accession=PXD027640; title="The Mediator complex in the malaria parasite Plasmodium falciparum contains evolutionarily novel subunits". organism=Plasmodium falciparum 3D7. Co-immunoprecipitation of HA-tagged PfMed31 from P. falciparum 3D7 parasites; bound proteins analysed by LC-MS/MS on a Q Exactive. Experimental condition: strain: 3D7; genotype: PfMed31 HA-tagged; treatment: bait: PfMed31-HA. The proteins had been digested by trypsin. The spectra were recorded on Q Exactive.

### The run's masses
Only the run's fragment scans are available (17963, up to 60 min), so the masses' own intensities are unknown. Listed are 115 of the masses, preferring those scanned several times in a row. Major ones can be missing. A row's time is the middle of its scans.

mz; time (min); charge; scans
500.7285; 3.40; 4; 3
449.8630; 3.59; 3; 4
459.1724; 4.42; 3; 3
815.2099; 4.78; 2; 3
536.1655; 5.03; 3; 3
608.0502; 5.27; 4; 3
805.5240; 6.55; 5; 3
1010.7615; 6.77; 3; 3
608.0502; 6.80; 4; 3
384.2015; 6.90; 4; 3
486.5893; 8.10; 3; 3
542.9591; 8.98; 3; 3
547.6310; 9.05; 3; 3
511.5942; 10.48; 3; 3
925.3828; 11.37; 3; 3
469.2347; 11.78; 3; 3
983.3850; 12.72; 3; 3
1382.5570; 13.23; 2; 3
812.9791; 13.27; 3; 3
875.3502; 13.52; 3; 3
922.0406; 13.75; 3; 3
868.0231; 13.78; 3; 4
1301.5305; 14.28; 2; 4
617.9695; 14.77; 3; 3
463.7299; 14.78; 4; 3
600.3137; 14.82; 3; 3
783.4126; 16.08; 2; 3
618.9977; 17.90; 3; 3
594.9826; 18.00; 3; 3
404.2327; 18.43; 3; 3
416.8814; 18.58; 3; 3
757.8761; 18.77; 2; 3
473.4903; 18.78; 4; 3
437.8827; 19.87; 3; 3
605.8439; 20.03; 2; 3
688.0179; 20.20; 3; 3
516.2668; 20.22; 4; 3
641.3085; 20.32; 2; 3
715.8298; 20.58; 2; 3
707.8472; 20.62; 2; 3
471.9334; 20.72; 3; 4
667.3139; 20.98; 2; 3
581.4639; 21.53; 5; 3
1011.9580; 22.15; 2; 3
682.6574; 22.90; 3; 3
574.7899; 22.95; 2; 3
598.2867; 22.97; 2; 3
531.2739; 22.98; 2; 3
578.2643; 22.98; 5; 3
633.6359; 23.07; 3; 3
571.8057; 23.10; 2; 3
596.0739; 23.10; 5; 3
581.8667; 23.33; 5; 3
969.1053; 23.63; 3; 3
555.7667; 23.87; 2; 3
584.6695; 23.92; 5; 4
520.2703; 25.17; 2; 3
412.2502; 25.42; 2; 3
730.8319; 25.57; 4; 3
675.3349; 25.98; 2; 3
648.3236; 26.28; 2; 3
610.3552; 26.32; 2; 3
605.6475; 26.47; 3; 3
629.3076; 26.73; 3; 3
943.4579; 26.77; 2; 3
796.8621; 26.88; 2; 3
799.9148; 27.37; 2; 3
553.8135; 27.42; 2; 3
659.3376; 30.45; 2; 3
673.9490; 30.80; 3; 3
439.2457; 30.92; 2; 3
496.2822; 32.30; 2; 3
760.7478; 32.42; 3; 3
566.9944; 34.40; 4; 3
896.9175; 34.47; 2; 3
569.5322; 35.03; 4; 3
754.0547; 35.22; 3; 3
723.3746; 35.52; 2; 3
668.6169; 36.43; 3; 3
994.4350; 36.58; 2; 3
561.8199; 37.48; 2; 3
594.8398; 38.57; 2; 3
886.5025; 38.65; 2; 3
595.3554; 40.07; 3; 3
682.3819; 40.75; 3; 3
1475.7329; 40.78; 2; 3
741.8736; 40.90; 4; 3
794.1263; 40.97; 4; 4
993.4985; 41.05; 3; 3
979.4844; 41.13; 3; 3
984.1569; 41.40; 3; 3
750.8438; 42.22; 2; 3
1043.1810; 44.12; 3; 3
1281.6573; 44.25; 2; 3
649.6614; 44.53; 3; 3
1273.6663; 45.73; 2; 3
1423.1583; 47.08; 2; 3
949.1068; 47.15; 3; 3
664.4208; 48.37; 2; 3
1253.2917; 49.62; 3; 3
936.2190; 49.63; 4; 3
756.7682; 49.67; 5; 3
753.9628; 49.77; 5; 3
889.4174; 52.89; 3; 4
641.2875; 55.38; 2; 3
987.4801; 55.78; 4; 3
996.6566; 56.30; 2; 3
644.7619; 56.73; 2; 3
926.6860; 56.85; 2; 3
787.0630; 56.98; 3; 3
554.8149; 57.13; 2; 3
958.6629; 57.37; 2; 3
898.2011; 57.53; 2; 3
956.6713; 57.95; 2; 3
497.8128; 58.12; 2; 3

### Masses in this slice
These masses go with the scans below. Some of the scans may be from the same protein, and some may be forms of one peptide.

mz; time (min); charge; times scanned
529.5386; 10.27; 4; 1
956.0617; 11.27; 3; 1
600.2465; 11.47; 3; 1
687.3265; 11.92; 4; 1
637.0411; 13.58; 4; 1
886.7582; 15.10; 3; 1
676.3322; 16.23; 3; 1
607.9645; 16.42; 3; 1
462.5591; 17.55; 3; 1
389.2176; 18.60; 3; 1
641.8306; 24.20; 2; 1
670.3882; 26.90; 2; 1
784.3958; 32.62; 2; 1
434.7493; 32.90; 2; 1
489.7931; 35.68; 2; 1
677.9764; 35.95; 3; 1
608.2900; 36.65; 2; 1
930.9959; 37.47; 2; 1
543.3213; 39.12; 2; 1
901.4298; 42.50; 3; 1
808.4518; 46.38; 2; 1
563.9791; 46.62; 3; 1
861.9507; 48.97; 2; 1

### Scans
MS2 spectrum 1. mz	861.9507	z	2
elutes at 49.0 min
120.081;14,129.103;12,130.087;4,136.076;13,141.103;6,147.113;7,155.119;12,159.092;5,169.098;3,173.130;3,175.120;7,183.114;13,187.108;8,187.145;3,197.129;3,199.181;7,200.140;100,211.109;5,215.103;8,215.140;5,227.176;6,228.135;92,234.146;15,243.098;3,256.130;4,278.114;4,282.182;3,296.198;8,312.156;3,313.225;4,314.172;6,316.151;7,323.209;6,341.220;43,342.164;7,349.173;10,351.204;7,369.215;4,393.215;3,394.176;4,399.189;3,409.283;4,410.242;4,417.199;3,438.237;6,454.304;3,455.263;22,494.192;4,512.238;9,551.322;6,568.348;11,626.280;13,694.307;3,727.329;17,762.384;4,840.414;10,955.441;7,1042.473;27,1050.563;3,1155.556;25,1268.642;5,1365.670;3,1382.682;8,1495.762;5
Assignment: NILNIISDITNYDSK (0.99)
Protein: phosphoinositide 5-phosphatase (PF3D7_0705500, Q8IC15)
Annotated peaks: {"y1-H2O+": 129.103, "y1-NH3+": 130.087, "Imm-Y": 136.076, "y1+": 147.113, "int IT-CO": 187.145, "int IT-H2O": 197.129, "int IL-CO": 199.181, "a2+": 200.140, "b2-NH3+": 211.109, "int IT": 215.140, "int IL": 227.176, "b2+": 228.135, "y2+": 234.146, "int NY": 278.114, "a3+": 313.225, "int ISD": 316.151, "b3-H2O+": 323.209, "b3+": 341.220, "y3+": 349.173, "int SDIT": 417.199, "b4-NH3+": 438.237, "int ILNI": 454.304, "b4+": 455.263, "int TNYD": 494.192, "y4+": 512.238, "b5-NH3+": 551.322, "b5+": 568.348, "y5+": 626.280, "y6+": 727.329, "y7+": 840.414, "y8+": 955.441, "y9+": 1042.473, "y10+": 1155.556, "y11+": 1268.642, "y12-NH3+": 1365.670, "y12+": 1382.682, "y13+": 1495.762}

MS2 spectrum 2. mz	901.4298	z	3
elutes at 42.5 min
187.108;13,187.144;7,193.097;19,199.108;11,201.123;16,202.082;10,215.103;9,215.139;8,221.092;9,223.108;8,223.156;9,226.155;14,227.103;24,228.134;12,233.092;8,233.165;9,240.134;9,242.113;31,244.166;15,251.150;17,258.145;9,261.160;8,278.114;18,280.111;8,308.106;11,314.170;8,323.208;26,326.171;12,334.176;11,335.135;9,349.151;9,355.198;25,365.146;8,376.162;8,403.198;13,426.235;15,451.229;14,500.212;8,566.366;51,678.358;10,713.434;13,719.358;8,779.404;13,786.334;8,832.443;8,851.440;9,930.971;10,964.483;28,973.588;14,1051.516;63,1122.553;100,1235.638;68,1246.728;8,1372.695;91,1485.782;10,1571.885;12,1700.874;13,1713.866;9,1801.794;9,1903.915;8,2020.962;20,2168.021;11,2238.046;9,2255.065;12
Assignment: LGYNSFC(+57.02)FNNIHLASGQTNIFER (0.99)
Protein: phosphoinositide 5-phosphatase (PF3D7_0705500, Q8IC15)
Annotated peaks: {"int GY-CO": 193.097, "int NS": 202.082, "int GY": 221.092, "int IH-CO": 223.156, "int NI": 228.134, "int IF-CO": 233.165, "int IH": 251.150, "int IF": 261.160, "int YN": 278.114, "int FC(+57.02)-CO": 280.111, "int FC(+57.02)": 308.106, "b3+": 334.176, "int GYN": 335.135, "int NSF": 349.151, "int YNS": 365.146, "int FNN": 376.162, "y3+": 451.229, "y5+": 678.358, "y6+": 779.404, "y16++": 930.971, "y8+": 964.483, "y9+": 1051.516, "y10+": 1122.553, "y11+": 1235.638, "y12+": 1372.695, "y13+": 1485.782, "y15+": 1713.866, "y17+": 2020.962, "y18+": 2168.021, "y19-NH3+": 2238.046, "y19+": 2255.065}

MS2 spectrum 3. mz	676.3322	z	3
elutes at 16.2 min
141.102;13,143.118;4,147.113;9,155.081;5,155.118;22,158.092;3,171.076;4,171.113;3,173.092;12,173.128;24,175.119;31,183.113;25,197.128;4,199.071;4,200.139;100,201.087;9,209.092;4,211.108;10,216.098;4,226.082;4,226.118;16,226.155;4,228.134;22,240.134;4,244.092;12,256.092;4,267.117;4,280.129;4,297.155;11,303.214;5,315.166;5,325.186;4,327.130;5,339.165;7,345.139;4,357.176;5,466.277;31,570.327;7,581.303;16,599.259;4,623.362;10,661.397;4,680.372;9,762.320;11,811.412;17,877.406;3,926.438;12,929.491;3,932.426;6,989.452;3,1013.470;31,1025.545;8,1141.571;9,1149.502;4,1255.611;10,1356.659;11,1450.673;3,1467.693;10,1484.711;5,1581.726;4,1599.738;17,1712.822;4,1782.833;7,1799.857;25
Assignment: NISIDQTNKSDMVDYKR (0.99)
Protein: phosphoinositide 5-phosphatase (PF3D7_0705500, Q8IC15)
Annotated peaks: {"y1-NH3+": 158.092, "y1+": 175.119, "a2+": 200.139, "b2-NH3+": 211.108, "int TN": 216.098, "b2+": 228.134, "int DQ": 244.092, "b3-H2O+": 297.155, "y2+": 303.214, "b3+": 315.166, "int DQT-H2O": 327.130, "int DQT": 345.139, "int IDQ": 357.176, "y3+": 466.277, "y4+": 581.303, "y5+": 680.372, "y6+": 811.412, "y7+": 926.438, "y8+": 1013.470, "y9+": 1141.571, "y10+": 1255.611, "y11+": 1356.659, "y12-NH3+": 1467.693, "y12+": 1484.711, "y13-H2O+": 1581.726, "y13+": 1599.738, "y14+": 1712.822, "y15-NH3+": 1782.833, "y15+": 1799.857}

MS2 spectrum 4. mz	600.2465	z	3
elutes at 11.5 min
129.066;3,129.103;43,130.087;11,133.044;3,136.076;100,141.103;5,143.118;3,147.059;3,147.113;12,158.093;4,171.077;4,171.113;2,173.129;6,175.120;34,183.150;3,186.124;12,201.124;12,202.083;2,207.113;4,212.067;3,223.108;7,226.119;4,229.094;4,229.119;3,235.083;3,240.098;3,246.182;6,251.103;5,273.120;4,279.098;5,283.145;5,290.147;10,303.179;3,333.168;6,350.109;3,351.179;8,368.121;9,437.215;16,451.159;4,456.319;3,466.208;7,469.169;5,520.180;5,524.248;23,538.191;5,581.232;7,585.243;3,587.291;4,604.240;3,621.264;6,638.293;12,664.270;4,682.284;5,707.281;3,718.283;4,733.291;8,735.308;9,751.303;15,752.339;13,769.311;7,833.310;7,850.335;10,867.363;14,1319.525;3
Assignment: NVHDDTSYDNNSFDR (0.99)
Protein: RNA helicase (PF3D7_1227100, Q8I5E7)
Annotated peaks: {"Imm-Y": 136.076, "y1-NH3+": 158.093, "y1+": 175.120, "a2+": 186.124, "int NS": 202.083, "int SY-CO": 223.108, "int NN": 229.094, "int SY": 251.103, "y2-NH3+": 273.120, "int YD": 279.098, "y2+": 290.147, "b3-H2O+": 333.168, "b3+": 351.179, "int HDD": 368.121, "y3+": 437.215, "b4+": 466.208, "int HDDT": 469.169, "y4+": 524.248, "b5+": 581.232, "y5-NH3+": 621.264, "y5+": 638.293, "b6-H2O+": 664.270, "b6+": 682.284, "y6-NH3+": 735.308, "b7-H2O+": 751.303, "y6+": 752.339, "b7+": 769.311, "y7-NH3+": 850.335, "y7+": 867.363}

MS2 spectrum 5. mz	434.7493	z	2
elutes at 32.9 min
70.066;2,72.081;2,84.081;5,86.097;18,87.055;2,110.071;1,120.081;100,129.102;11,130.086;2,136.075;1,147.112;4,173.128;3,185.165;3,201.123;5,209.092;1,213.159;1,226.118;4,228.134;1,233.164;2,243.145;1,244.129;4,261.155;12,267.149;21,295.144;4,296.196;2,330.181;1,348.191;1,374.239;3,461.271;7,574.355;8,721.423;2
Assignment: FFLSLNK (0.99)
Protein: RNA cytidine acetyltransferase (PF3D7_1020700, Q8IJJ5)
Annotated peaks: {"Imm-K-NH3": 84.081, "Imm-L/I": 86.097, "Imm-N": 87.055, "Imm-F": 120.081, "y1-H2O+": 129.102, "y1-NH3+": 130.086, "y1+": 147.112, "int LS-CO": 173.128, "int LS": 201.123, "int LN": 228.134, "y2-H2O+": 243.145, "y2-NH3+": 244.129, "y2+": 261.155, "a2+": 267.149, "b2+": 295.144, "int FLS-H2O": 330.181, "int FLS": 348.191, "y3+": 374.239, "y4+": 461.271, "y5+": 574.355, "y6+": 721.423}

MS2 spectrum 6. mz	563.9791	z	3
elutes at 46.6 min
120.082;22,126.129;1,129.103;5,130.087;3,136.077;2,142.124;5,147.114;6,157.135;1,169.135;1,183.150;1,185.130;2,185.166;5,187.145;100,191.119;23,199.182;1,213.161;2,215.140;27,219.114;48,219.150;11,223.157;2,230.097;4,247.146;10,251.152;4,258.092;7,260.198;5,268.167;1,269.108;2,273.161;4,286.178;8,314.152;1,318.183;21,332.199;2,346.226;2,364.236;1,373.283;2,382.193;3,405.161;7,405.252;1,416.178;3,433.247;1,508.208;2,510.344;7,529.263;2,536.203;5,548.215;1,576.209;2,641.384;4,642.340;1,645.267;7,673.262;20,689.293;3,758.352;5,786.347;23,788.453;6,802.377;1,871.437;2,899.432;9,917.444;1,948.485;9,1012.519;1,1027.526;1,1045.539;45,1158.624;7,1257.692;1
Assignment: TLAFVLPC(+57.02)FMHILK (0.99)
Protein: RNA helicase (PF3D7_1227100, Q8I5E7)
Annotated peaks: {"Imm-F": 120.082, "y1-H2O+": 129.103, "y1-NH3+": 130.087, "y1+": 147.114, "int LA-CO": 157.135, "int LA": 185.130, "int VL-CO": 185.166, "y3++": 187.145, "int AF-CO": 191.119, "int VL": 213.161, "b2+": 215.140, "int AF": 219.114, "int FV-CO": 219.150, "int HI-CO": 223.157, "int PC(+57.02)-CO": 230.097, "int FV": 247.146, "int HI": 251.152, "int PC(+57.02)": 258.092, "y2+": 260.198, "b3-H2O+": 268.167, "int MH": 269.108, "b3+": 286.178, "int AFV": 318.183, "int LAF": 332.199, "int HIL": 364.236, "y3+": 373.283, "int MHI": 382.193, "int PC(+57.02)F": 405.161, "a4+": 405.252, "int FMH": 416.178, "b4+": 433.247, "y4+": 510.344, "int FMHI": 529.263, "int PC(+57.02)FM": 536.203, "int C(+57.02)FMH": 576.209, "y5+": 641.384, "int PC(+57.02)FMH": 673.262, "int PC(+57.02)FMHI": 786.347, "y6+": 788.453, "y7+": 948.485, "y8+": 1045.539, "y9+": 1158.624, "y10+": 1257.692}

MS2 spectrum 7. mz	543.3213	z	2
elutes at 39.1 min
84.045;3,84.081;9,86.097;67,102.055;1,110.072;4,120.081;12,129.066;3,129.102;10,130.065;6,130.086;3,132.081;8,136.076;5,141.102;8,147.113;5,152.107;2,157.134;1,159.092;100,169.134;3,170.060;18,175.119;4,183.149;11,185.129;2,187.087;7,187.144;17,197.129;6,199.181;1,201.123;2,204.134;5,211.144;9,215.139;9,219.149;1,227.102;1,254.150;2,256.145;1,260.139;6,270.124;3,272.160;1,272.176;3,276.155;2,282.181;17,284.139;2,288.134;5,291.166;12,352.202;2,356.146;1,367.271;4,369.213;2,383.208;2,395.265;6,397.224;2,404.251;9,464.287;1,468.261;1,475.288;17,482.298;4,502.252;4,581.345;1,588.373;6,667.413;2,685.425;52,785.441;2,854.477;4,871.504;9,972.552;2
Assignment: ITWPIALSGK (0.99)
Protein: RNA helicase (PF3D7_1227100, Q8I5E7)
Annotated peaks: {"Imm-K-NH3": 84.081, "Imm-L/I": 86.097, "y1-H2O+": 129.102, "y1-NH3+": 130.086, "y1+": 147.113, "int IA-CO": 157.134, "Imm-W": 159.092, "int PI-CO": 183.149, "int IA": 185.129, "a2+": 187.144, "b2-H2O+": 197.129, "int LS": 201.123, "y2+": 204.134, "int PI": 211.144, "b2+": 215.139, "int ALS-H2O": 254.150, "int WP-CO": 256.145, "int TW-CO": 260.139, "int TW-H2O": 270.124, "int ALS": 272.160, "int PIA": 282.181, "int WP": 284.139, "int TW": 288.134, "y3+": 291.166, "b3-H2O+": 383.208, "int PIAL": 395.265, "int WPI": 397.224, "y4+": 404.251, "int WPIA": 468.261, "y5+": 475.288, "int PIALS": 482.298, "y6+": 588.373, "y7-H2O+": 667.413, "y7+": 685.425, "y8-NH3+": 854.477, "y8+": 871.504, "y9+": 972.552}

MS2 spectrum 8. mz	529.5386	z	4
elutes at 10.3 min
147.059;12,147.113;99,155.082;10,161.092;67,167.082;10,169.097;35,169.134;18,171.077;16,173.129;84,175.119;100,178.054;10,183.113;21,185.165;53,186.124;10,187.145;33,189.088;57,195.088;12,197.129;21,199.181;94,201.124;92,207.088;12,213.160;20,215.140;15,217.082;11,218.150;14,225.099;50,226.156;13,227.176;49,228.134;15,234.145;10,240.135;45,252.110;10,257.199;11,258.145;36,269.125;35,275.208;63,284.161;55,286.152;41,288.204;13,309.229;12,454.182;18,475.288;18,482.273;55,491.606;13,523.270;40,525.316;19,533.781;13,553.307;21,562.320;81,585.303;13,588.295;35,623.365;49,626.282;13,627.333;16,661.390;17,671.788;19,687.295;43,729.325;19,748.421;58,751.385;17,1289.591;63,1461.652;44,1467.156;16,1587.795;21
Assignment: STIILSHSGKEDVSVSAEKK (0.90)
Protein: Major facilitator superfamily-related transporter, putative (PF3D7_1129900, Q8II64)
Annotated peaks: {"y1+": 147.113, "a2+": 161.092, "b2-H2O+": 171.077, "b2+": 189.088, "int VSA-H2O": 240.135, "y2-H2O+": 257.199, "int VSA": 258.145, "y2+": 275.208, "b3-H2O+": 284.161, "y4+": 475.288, "y5+": 562.320, "y6+": 661.390, "y7+": 748.421, "y15+": 1587.795}

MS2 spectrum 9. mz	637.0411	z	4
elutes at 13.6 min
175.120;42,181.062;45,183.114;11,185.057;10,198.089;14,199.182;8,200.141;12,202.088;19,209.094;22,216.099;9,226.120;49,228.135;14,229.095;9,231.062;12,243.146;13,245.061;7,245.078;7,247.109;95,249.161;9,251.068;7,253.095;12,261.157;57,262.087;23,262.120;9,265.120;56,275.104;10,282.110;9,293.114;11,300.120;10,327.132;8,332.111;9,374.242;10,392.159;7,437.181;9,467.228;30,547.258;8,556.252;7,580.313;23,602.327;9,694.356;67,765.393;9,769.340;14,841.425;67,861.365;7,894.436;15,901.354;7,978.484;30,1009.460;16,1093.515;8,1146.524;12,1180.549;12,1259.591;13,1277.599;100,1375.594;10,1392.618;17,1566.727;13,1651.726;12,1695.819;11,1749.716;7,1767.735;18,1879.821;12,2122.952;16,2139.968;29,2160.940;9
Assignment: EYIDDTNKYKEHDEYNNINK (0.99)
Protein: phosphoinositide 5-phosphatase (PF3D7_0705500, Q8IC15)
Annotated peaks: {"y2-H2O+": 243.146, "y2+": 261.157, "a2+": 265.120, "b2-H2O+": 275.104, "b2+": 293.114, "int DDT": 332.111, "y3+": 374.242, "int YNN": 392.159, "y5+": 602.327, "y6+": 765.393, "y7+": 894.436, "y8+": 1009.460, "y9+": 1146.524, "y12+": 1566.727, "b13+": 1651.726, "y17-NH3+": 2122.952, "y17+": 2139.968}

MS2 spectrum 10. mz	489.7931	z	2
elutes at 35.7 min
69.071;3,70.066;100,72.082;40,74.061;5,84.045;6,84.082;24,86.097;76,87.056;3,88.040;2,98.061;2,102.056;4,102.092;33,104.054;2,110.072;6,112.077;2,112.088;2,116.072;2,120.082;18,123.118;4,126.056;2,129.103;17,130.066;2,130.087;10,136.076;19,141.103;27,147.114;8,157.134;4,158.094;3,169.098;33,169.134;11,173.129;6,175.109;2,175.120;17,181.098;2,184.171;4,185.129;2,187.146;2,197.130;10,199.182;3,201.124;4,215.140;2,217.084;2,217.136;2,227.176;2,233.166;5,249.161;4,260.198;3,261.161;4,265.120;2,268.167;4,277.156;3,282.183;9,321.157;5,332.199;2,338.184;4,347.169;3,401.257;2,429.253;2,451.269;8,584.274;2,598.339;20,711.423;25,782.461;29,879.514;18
Assignment: VPALFIYR (0.99)
Protein: phosphoinositide 5-phosphatase (PF3D7_0705500, Q8IC15)
Annotated peaks: {"Imm-P": 70.066, "Imm-V": 72.082, "Imm-L/I": 86.097, "Imm-R-NH3": 112.088, "Imm-F": 120.082, "Imm-Y": 136.076, "int PA-CO": 141.103, "int AL-CO": 157.134, "y1-NH3+": 158.094, "int PA": 169.098, "a2+": 169.134, "y1+": 175.120, "int AL": 185.129, "b2+": 197.130, "int LF-CO": 233.166, "int IY-CO": 249.161, "int LF": 261.161, "b3+": 268.167, "int IY": 277.156, "int PAL": 282.183, "y2-NH3+": 321.157, "int ALF": 332.199, "y2+": 338.184, "int PALF": 429.253, "y3+": 451.269, "y4+": 598.339, "y5+": 711.423, "y6+": 782.461, "y7+": 879.514}

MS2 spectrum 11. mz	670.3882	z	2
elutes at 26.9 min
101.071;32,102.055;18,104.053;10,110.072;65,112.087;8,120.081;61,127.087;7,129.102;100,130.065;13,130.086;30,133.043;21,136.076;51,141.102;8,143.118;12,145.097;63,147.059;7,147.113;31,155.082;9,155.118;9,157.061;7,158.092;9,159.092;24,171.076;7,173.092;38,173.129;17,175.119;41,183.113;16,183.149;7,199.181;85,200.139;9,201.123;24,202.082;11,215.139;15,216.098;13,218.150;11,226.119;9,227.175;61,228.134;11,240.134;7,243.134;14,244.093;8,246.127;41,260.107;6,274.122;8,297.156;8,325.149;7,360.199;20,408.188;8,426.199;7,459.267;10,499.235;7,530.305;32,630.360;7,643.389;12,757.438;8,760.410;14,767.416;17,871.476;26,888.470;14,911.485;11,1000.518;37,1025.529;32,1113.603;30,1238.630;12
Assignment: ILIENNIAVGQR (0.99)
Protein: RNA cytidine acetyltransferase (PF3D7_1020700, Q8IJJ5)
Annotated peaks: {"Imm-Q": 101.071, "Imm-E": 102.055, "Imm-R-NH3": 112.087, "y1-NH3+": 158.092, "y1+": 175.119, "a2+": 199.181, "b2+": 227.175, "int AVG": 228.134, "y3+": 360.199, "y4+": 459.267, "y5+": 530.305, "y6+": 643.389, "y7+": 757.438, "y8+": 871.476, "y9+": 1000.518, "y10+": 1113.603}

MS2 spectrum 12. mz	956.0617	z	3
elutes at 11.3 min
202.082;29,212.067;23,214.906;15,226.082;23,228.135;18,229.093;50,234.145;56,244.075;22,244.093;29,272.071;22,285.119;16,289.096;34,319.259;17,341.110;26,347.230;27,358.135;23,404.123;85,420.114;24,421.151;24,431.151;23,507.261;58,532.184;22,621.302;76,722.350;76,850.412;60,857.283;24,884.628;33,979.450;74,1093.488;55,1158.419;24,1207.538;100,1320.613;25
Assignment: C(+71.04)NDQNNNQNSNDNLNNEQTNC(+57.02)LSK (0.75)
Protein: RNA helicase (PF3D7_1227100, Q8I5E7), if the peptide is right
Annotated peaks: {"int NS": 202.082, "int NL": 228.135, "int NN": 229.093, "y2+": 234.145, "int DQ": 244.093, "b2-NH3+": 272.071, "b2+": 289.096, "y3+": 347.230, "int NDQ": 358.135, "b3+": 404.123, "int NSND": 431.151, "y4+": 507.261, "b4+": 532.184, "y5+": 621.302, "y6+": 722.350, "y7+": 850.412, "b7-NH3+": 857.283, "y8+": 979.450, "y9+": 1093.488, "y10+": 1207.538, "y11+": 1320.613}

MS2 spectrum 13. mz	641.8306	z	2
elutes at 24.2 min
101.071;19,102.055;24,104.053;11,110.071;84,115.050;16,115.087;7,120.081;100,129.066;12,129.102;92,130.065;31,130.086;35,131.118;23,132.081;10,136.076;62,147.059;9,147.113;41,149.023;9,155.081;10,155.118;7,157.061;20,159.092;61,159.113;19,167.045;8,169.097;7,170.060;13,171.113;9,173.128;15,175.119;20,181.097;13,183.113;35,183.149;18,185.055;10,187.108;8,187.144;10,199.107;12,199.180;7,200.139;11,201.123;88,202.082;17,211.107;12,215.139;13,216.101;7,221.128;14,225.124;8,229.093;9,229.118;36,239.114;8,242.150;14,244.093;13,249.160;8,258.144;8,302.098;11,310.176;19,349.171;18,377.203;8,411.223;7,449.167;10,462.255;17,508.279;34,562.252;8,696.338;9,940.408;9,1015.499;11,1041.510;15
Assignment: IQDSYTILSDK (0.90)
Protein: DNA-binding chaperone, putative (PF3D7_1216900, Q8I5N9)
Annotated peaks: {"Imm-Q": 101.071, "y1-H2O+": 129.102, "y1-NH3+": 130.086, "Imm-Y": 136.076, "y1+": 147.113, "b2-NH3+": 225.124, "b2+": 242.150, "y3+": 349.171, "y7-H2O++": 411.223, "y4+": 462.255, "y9+": 1041.510}

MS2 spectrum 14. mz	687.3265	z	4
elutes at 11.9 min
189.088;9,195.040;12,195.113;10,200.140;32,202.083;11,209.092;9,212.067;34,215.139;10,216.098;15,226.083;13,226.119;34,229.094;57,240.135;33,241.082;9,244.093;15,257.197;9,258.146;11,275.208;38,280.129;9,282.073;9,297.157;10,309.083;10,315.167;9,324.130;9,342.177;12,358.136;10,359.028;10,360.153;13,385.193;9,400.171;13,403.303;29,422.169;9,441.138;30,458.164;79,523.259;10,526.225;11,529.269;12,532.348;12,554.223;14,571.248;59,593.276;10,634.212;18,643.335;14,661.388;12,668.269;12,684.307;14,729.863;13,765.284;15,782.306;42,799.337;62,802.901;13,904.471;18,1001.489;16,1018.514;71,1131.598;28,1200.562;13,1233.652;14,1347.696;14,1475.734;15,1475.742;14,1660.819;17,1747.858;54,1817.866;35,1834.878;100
Assignment: NDNNINNLSSGQENTINNEEEKKK (0.98)
Protein: Protein CAF40, putative (PF3D7_0507600, Q8I427)
Annotated peaks: {"a2+": 202.083, "b2-H2O+": 212.067, "int TI": 215.139, "int NT": 216.098, "int EN-H2O": 226.083, "int NN": 229.094, "int EK-H2O": 240.135, "int EN": 244.093, "y2-H2O+": 257.197, "int EK": 258.146, "y2+": 275.208, "int NLS-H2O": 297.157, "int NLS": 315.167, "int NNI": 342.177, "int NNE": 358.136, "int SSGQ": 360.153, "y3+": 403.303, "b4-NH3+": 441.138, "b4+": 458.164, "y4+": 532.348, "b5-NH3+": 554.223, "b5+": 571.248, "y5+": 661.388, "b6-NH3+": 668.269, "y12-NH3++": 729.863, "b7-NH3+": 782.306, "b7+": 799.337, "y7+": 904.471, "y8-NH3+": 1001.489, "y8+": 1018.514, "y9+": 1131.598, "y12+": 1475.734, "y14+": 1660.819, "y15+": 1747.858, "y16-NH3+": 1817.866, "y16+": 1834.878}

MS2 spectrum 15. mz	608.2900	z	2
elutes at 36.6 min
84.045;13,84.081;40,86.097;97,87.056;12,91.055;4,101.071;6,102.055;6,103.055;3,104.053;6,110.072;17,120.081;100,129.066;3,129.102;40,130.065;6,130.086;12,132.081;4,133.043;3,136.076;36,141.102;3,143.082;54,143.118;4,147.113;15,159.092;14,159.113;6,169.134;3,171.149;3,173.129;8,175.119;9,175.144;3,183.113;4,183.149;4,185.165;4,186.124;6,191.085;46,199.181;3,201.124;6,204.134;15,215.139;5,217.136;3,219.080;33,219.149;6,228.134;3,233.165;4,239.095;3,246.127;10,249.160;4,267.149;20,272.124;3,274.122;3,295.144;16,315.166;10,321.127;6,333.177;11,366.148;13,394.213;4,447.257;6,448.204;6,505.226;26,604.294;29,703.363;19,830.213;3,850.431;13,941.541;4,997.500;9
Assignment: SMFFVVGDEGK (0.99)
Protein: RNA cytidine acetyltransferase (PF3D7_1020700, Q8IJJ5)
Annotated peaks: {"Imm-E-H2O": 84.045, "Imm-K-NH3": 84.081, "Imm-E": 102.055, "Imm-M": 104.053, "Imm-F": 120.081, "y1-H2O+": 129.102, "y1-NH3+": 130.086, "y1+": 147.113, "y2-H2O+": 186.124, "a2+": 191.085, "y2+": 204.134, "b2+": 219.080, "int FF-CO": 267.149, "int VGD": 272.124, "int FF": 295.144, "y3-H2O+": 315.166, "y3+": 333.177, "b3+": 366.148, "int FFV": 394.213, "y4+": 448.204, "y5+": 505.226, "y6+": 604.294, "y7+": 703.363, "y8+": 850.431, "y9+": 997.500}

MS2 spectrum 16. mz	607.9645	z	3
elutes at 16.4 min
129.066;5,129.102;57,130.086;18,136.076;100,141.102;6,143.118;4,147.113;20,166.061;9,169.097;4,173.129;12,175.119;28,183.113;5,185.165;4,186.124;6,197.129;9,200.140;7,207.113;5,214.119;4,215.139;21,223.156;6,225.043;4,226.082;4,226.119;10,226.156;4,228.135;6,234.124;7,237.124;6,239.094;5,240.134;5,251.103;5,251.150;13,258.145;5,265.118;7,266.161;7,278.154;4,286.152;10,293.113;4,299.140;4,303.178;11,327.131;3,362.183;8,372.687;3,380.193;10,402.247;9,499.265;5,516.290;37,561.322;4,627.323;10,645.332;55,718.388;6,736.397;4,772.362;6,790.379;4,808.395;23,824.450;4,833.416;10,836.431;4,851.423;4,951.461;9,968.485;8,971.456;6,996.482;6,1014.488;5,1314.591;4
Assignment: EIHKIDDYYENVQR (0.99)
Protein: phosphoinositide 5-phosphatase (PF3D7_0705500, Q8IC15)
Annotated peaks: {"Imm-Y": 136.076, "y1+": 175.119, "int NV-CO": 186.124, "int VQ-CO": 200.140, "int NV": 214.119, "a2+": 215.139, "int IH-CO": 223.156, "int VQ": 228.135, "int IH": 251.150, "int YE-CO": 265.118, "int HK": 266.161, "y2-NH3+": 286.152, "int YE": 293.113, "y2+": 303.178, "b3-H2O+": 362.183, "b3+": 380.193, "y3+": 402.247, "y4-NH3+": 499.265, "y4+": 516.290, "y5-H2O+": 627.323, "y5+": 645.332, "b6-H2O+": 718.388, "b6+": 736.397, "y12++": 790.379, "y6+": 808.395, "b7-H2O+": 833.416, "b7+": 851.423, "y7+": 971.456, "b8-H2O+": 996.482, "b8+": 1014.488, "y10+": 1314.591}

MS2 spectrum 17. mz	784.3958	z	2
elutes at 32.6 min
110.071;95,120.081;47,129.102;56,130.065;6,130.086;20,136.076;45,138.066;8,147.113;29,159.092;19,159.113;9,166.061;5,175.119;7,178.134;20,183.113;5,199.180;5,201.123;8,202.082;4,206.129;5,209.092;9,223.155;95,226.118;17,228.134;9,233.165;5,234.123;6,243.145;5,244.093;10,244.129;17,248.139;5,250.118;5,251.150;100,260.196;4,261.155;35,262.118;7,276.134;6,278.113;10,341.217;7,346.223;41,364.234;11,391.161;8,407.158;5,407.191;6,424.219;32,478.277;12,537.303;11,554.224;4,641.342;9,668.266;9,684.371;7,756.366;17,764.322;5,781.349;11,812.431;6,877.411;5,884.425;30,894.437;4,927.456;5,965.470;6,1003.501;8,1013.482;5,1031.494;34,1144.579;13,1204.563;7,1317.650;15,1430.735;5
Assignment: HLLNYDQFIYNK (0.99)
Protein: phosphoinositide 5-phosphatase (PF3D7_0705500, Q8IC15)
Annotated peaks: {"Imm-H": 110.071, "Imm-F": 120.081, "y1-H2O+": 129.102, "y1-NH3+": 130.086, "Imm-Y": 136.076, "y1+": 147.113, "a2+": 223.155, "int LN": 228.134, "y2-H2O+": 243.145, "int DQ": 244.093, "y2-NH3+": 244.129, "int QF-CO": 248.139, "int NY-CO": 250.118, "b2+": 251.150, "y2+": 261.155, "int QF": 276.134, "int NY": 278.113, "int LLN": 341.217, "b3-H2O+": 346.223, "b3+": 364.234, "int DQF": 391.161, "int YDQ": 407.158, "y3-NH3+": 407.191, "y3+": 424.219, "b4+": 478.277, "y4+": 537.303, "int YDQF": 554.224, "b5+": 641.342, "y5+": 684.371, "b6+": 756.366, "y6+": 812.431, "b7+": 884.425, "y7+": 927.456, "a8+": 1003.501, "b8-H2O+": 1013.482, "b8+": 1031.494, "b9+": 1144.579, "y9+": 1204.563, "y10+": 1317.650, "y11+": 1430.735}

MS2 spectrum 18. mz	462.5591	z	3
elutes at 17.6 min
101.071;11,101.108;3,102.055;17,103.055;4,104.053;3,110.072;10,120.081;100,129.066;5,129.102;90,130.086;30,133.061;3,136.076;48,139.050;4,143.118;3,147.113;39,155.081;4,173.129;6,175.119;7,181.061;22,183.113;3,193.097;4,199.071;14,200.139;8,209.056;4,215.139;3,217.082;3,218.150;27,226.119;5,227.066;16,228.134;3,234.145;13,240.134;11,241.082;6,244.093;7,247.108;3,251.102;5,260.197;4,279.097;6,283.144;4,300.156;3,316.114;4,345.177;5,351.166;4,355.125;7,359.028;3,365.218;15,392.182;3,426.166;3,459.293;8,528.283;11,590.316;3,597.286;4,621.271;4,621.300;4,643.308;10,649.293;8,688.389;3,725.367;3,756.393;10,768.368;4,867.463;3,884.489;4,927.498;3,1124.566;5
Assignment: EDQEKLDYFAK (0.90)
Protein: 60S ribosomal protein L7a (PF3D7_1424400, Q8ILL2)
Annotated peaks: {"Imm-Q": 101.071, "Imm-K": 101.108, "a1+": 102.055, "Imm-F": 120.081, "y1-H2O+": 129.102, "y1-NH3+": 130.086, "Imm-Y": 136.076, "y1+": 147.113, "y3++": 183.113, "y2-H2O+": 200.139, "a2+": 217.082, "y2+": 218.150, "b2-H2O+": 227.066, "int DQ": 244.093, "int DY-CO": 251.102, "int DY": 279.097, "b3-H2O+": 355.125, "y3+": 365.218, "int LDY": 392.182, "int DYF": 426.166, "y4+": 528.283, "y5+": 643.308, "y6+": 756.393, "y7-NH3+": 867.463, "y7+": 884.489, "y9-NH3+": 1124.566}

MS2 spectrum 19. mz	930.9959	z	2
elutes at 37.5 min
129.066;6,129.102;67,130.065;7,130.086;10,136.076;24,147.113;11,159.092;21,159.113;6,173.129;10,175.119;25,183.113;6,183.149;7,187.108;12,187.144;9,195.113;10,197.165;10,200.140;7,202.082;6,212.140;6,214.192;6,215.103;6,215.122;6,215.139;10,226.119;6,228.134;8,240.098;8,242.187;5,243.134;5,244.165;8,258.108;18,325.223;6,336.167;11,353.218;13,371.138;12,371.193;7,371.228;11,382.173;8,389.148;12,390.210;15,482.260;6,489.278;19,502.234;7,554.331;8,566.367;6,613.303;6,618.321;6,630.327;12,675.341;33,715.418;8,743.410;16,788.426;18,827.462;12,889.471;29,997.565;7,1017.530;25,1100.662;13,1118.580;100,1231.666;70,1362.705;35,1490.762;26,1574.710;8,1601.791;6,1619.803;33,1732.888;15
Assignment: KIEQMITQTLGEVSQR (0.99)
Protein: phosphoinositide 5-phosphatase (PF3D7_0705500, Q8IC15)
Annotated peaks: {"int VS-CO": 159.113, "y1+": 175.119, "int VS": 187.108, "int IT-CO": 187.144, "a2+": 214.192, "int IT": 215.139, "int EQ-H2O": 240.098, "b2+": 242.187, "int IE": 243.134, "int EQ": 258.108, "b3-H2O+": 353.218, "int EQM-H2O": 371.138, "int IEQ": 371.193, "b3+": 371.228, "int EQM": 389.148, "y3+": 390.210, "b4-NH3+": 482.260, "y4+": 489.278, "int IEQM": 502.234, "b5-NH3+": 613.303, "y5+": 618.321, "b5+": 630.327, "y6+": 675.341, "a6+": 715.418, "b6+": 743.410, "y7+": 788.426, "y8+": 889.471, "y9+": 1017.530, "y10+": 1118.580, "y11+": 1231.666, "y12+": 1362.705, "y13+": 1490.762, "y14-H2O+": 1601.791, "y14+": 1619.803, "y15+": 1732.888}

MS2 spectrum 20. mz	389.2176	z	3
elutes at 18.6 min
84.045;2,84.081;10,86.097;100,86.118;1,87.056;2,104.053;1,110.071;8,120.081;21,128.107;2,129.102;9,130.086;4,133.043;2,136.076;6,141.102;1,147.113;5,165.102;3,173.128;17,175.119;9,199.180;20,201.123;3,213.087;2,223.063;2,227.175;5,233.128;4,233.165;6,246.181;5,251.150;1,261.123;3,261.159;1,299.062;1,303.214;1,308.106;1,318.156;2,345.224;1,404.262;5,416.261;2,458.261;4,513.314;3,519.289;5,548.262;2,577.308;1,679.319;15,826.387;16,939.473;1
Assignment: ILIFC(+57.02)DTKR (0.99)
Protein: RNA helicase (PF3D7_1227100, Q8I5E7)
Annotated peaks: {"Imm-K-NH3": 84.081, "Imm-L/I": 86.097, "Imm-F": 120.081, "Imm-C(cam)": 133.043, "y1+": 175.119, "a2+": 199.180, "b2+": 227.175, "int IF-CO": 233.165, "int IF": 261.159, "y2+": 303.214, "int FC(+57.02)": 308.106, "y3+": 404.262, "y4+": 519.289, "y5+": 679.319, "y6+": 826.387, "y7+": 939.473}

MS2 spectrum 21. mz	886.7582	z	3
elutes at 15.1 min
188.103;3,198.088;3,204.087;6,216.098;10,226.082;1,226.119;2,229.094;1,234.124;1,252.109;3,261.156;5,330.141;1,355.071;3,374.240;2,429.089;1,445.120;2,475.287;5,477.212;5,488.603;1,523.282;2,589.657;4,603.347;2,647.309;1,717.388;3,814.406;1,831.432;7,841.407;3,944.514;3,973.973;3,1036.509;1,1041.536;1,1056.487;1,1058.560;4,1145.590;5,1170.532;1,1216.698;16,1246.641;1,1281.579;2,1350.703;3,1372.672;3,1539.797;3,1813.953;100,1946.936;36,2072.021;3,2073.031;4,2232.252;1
Assignment: NTNFINHNTNQNTSNINNQTLNK (0.99)
Protein: Protein CAF40, putative (PF3D7_0507600, Q8I427)
Annotated peaks: {"a2+": 188.103, "b2-H2O+": 198.088, "b2+": 216.098, "y2+": 261.156, "b3+": 330.141, "y3+": 374.240, "y4+": 475.287, "b4+": 477.212, "y5+": 603.347, "y6+": 717.388, "y7-NH3+": 814.406, "y7+": 831.432, "y8+": 944.514, "y9-NH3+": 1041.536, "b9+": 1056.487, "y9+": 1058.560, "y10+": 1145.590, "b10+": 1170.532, "y11+": 1246.641}

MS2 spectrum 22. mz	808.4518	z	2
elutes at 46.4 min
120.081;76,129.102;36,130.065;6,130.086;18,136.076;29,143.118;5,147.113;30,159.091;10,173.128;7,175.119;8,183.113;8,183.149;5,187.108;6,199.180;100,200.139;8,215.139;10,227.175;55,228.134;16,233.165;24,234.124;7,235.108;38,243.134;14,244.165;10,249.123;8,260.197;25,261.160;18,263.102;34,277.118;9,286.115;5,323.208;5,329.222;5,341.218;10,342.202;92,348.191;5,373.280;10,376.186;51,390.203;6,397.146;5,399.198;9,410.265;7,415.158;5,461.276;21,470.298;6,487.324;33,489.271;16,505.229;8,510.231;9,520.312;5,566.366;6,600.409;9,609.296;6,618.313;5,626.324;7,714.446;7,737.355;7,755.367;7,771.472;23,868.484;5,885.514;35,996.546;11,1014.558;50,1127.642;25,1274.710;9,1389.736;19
Assignment: LLDFLENGNINLLK (0.90)
Protein: RNA helicase (PF3D7_1227100, Q8I5E7)
Annotated peaks: {"Imm-F": 120.081, "y1-H2O+": 129.102, "y1-NH3+": 130.086, "y1+": 147.113, "a2+": 199.180, "int NI-CO": 200.139, "int LE-CO": 215.139, "b2+": 227.175, "int NI": 228.134, "int FL-CO": 233.165, "int DF-CO": 235.108, "int LE": 243.134, "y2+": 260.197, "int FL": 261.160, "int DF": 263.102, "int NGN": 286.115, "int INL": 341.218, "b3+": 342.202, "y3+": 373.280, "int LDF": 376.186, "int FLE": 390.203, "int NGNI": 399.198, "int ENGN": 415.158, "a4+": 461.276, "y4-NH3+": 470.298, "y4+": 487.324, "b4+": 489.271, "int DFLE": 505.229, "y5+": 600.409, "y6+": 714.446, "y7+": 771.472, "y8-NH3+": 868.484, "y8+": 885.514, "y9-H2O+": 996.546, "y9+": 1014.558, "y10+": 1127.642, "y11+": 1274.710, "y12+": 1389.736}

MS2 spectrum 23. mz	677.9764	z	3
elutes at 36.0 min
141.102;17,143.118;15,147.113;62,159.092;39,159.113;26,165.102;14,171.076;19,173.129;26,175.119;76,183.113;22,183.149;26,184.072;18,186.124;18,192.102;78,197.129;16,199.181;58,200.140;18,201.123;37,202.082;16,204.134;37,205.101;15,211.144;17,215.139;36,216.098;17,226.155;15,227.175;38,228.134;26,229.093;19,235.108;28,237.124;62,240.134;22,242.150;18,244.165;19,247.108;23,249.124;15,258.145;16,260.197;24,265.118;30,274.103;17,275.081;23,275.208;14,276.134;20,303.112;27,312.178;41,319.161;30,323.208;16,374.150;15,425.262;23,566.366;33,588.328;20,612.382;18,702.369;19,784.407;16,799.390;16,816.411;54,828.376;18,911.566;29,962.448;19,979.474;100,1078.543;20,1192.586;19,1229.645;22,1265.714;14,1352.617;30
Assignment: YTMNGIC(+57.02)NVYNNYIHR (0.99)
Protein: RNA cytidine acetyltransferase (PF3D7_1020700, Q8IJJ5)
Annotated peaks: {"y1+": 175.119, "a2+": 237.124, "b2-H2O+": 247.108, "b2+": 265.118, "int MNG": 303.112, "y2+": 312.178, "int C(+57.02)NV": 374.150, "y3+": 425.262, "y4+": 588.328, "y5+": 702.369, "y6-NH3+": 799.390, "y6+": 816.411, "y7-NH3+": 962.448, "y7+": 979.474, "y8+": 1078.543, "y9+": 1192.586, "y10+": 1352.617}

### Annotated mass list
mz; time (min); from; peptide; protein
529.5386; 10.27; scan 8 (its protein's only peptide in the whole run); STIILSHSGKEDVSVSAEKK; Major facilitator superfamily-related transporter, putative (Q8II64) (rests on one peptide)
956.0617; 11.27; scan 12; C(+71.04)NDQNNNQNSNDNLNNEQTNC(+57.02)LSK (uncertain); RNA helicase (Q8I5E7), if the peptide is right
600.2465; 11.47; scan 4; NVHDDTSYDNNSFDR; RNA helicase (Q8I5E7)
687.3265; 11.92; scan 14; NDNNINNLSSGQENTINNEEEKKK; Protein CAF40, putative (Q8I427)
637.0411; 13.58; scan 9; EYIDDTNKYKEHDEYNNINK; phosphoinositide 5-phosphatase (Q8IC15)
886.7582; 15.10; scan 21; NTNFINHNTNQNTSNINNQTLNK; Protein CAF40, putative (Q8I427)
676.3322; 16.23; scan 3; NISIDQTNKSDMVDYKR; phosphoinositide 5-phosphatase (Q8IC15)
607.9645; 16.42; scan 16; EIHKIDDYYENVQR; phosphoinositide 5-phosphatase (Q8IC15)
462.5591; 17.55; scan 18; EDQEKLDYFAK; 60S ribosomal protein L7a (Q8ILL2)
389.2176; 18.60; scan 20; ILIFC(+57.02)DTKR; RNA helicase (Q8I5E7)
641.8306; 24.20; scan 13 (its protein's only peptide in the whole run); IQDSYTILSDK; DNA-binding chaperone, putative (Q8I5N9) (rests on one peptide)
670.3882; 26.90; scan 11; ILIENNIAVGQR; RNA cytidine acetyltransferase (Q8IJJ5)
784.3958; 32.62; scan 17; HLLNYDQFIYNK; phosphoinositide 5-phosphatase (Q8IC15)
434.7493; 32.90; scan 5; FFLSLNK; RNA cytidine acetyltransferase (Q8IJJ5)
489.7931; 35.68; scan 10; VPALFIYR; phosphoinositide 5-phosphatase (Q8IC15)
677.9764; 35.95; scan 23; YTMNGIC(+57.02)NVYNNYIHR; RNA cytidine acetyltransferase (Q8IJJ5)
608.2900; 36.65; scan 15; SMFFVVGDEGK; RNA cytidine acetyltransferase (Q8IJJ5)
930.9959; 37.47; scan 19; KIEQMITQTLGEVSQR; phosphoinositide 5-phosphatase (Q8IC15)
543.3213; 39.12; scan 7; ITWPIALSGK; RNA helicase (Q8I5E7)
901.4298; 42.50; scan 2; LGYNSFC(+57.02)FNNIHLASGQTNIFER; phosphoinositide 5-phosphatase (Q8IC15)
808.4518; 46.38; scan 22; LLDFLENGNINLLK; RNA helicase (Q8I5E7)
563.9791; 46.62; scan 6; TLAFVLPC(+57.02)FMHILK; RNA helicase (Q8I5E7)
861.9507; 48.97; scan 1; NILNIISDITNYDSK; phosphoinositide 5-phosphatase (Q8IC15)

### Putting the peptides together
- Scans 1, 2, 3, 9, 10, 16, 17 and 19: 8 peptides of phosphoinositide 5-phosphatase (PF3D7_0705500, Q8IC15). These scans cover residues 37-44, 290-304, 1959-1974, 2136-2155, 2386-2399, 2486-2508, 2562-2573 and 2644-2660 of its 2814 residues.
- Scans 4, 6, 7, 20 and 22: 5 peptides of RNA helicase (PF3D7_1227100, Q8I5E7). These scans cover residues 140-154, 316-325, 338-351, 488-501 and 603-611 of its 742 residues. Scan 12 may belong here too.
- Scans 5, 11, 15 and 23: 4 peptides of RNA cytidine acetyltransferase (PF3D7_1020700, Q8IJJ5). These scans cover residues 11-33 and 169-191 of its 1269 residues.
- Scans 14 and 21: 2 peptides of Protein CAF40, putative (PF3D7_0507600, Q8I427). These scans cover residues 205-228 and 503-525 of its 652 residues.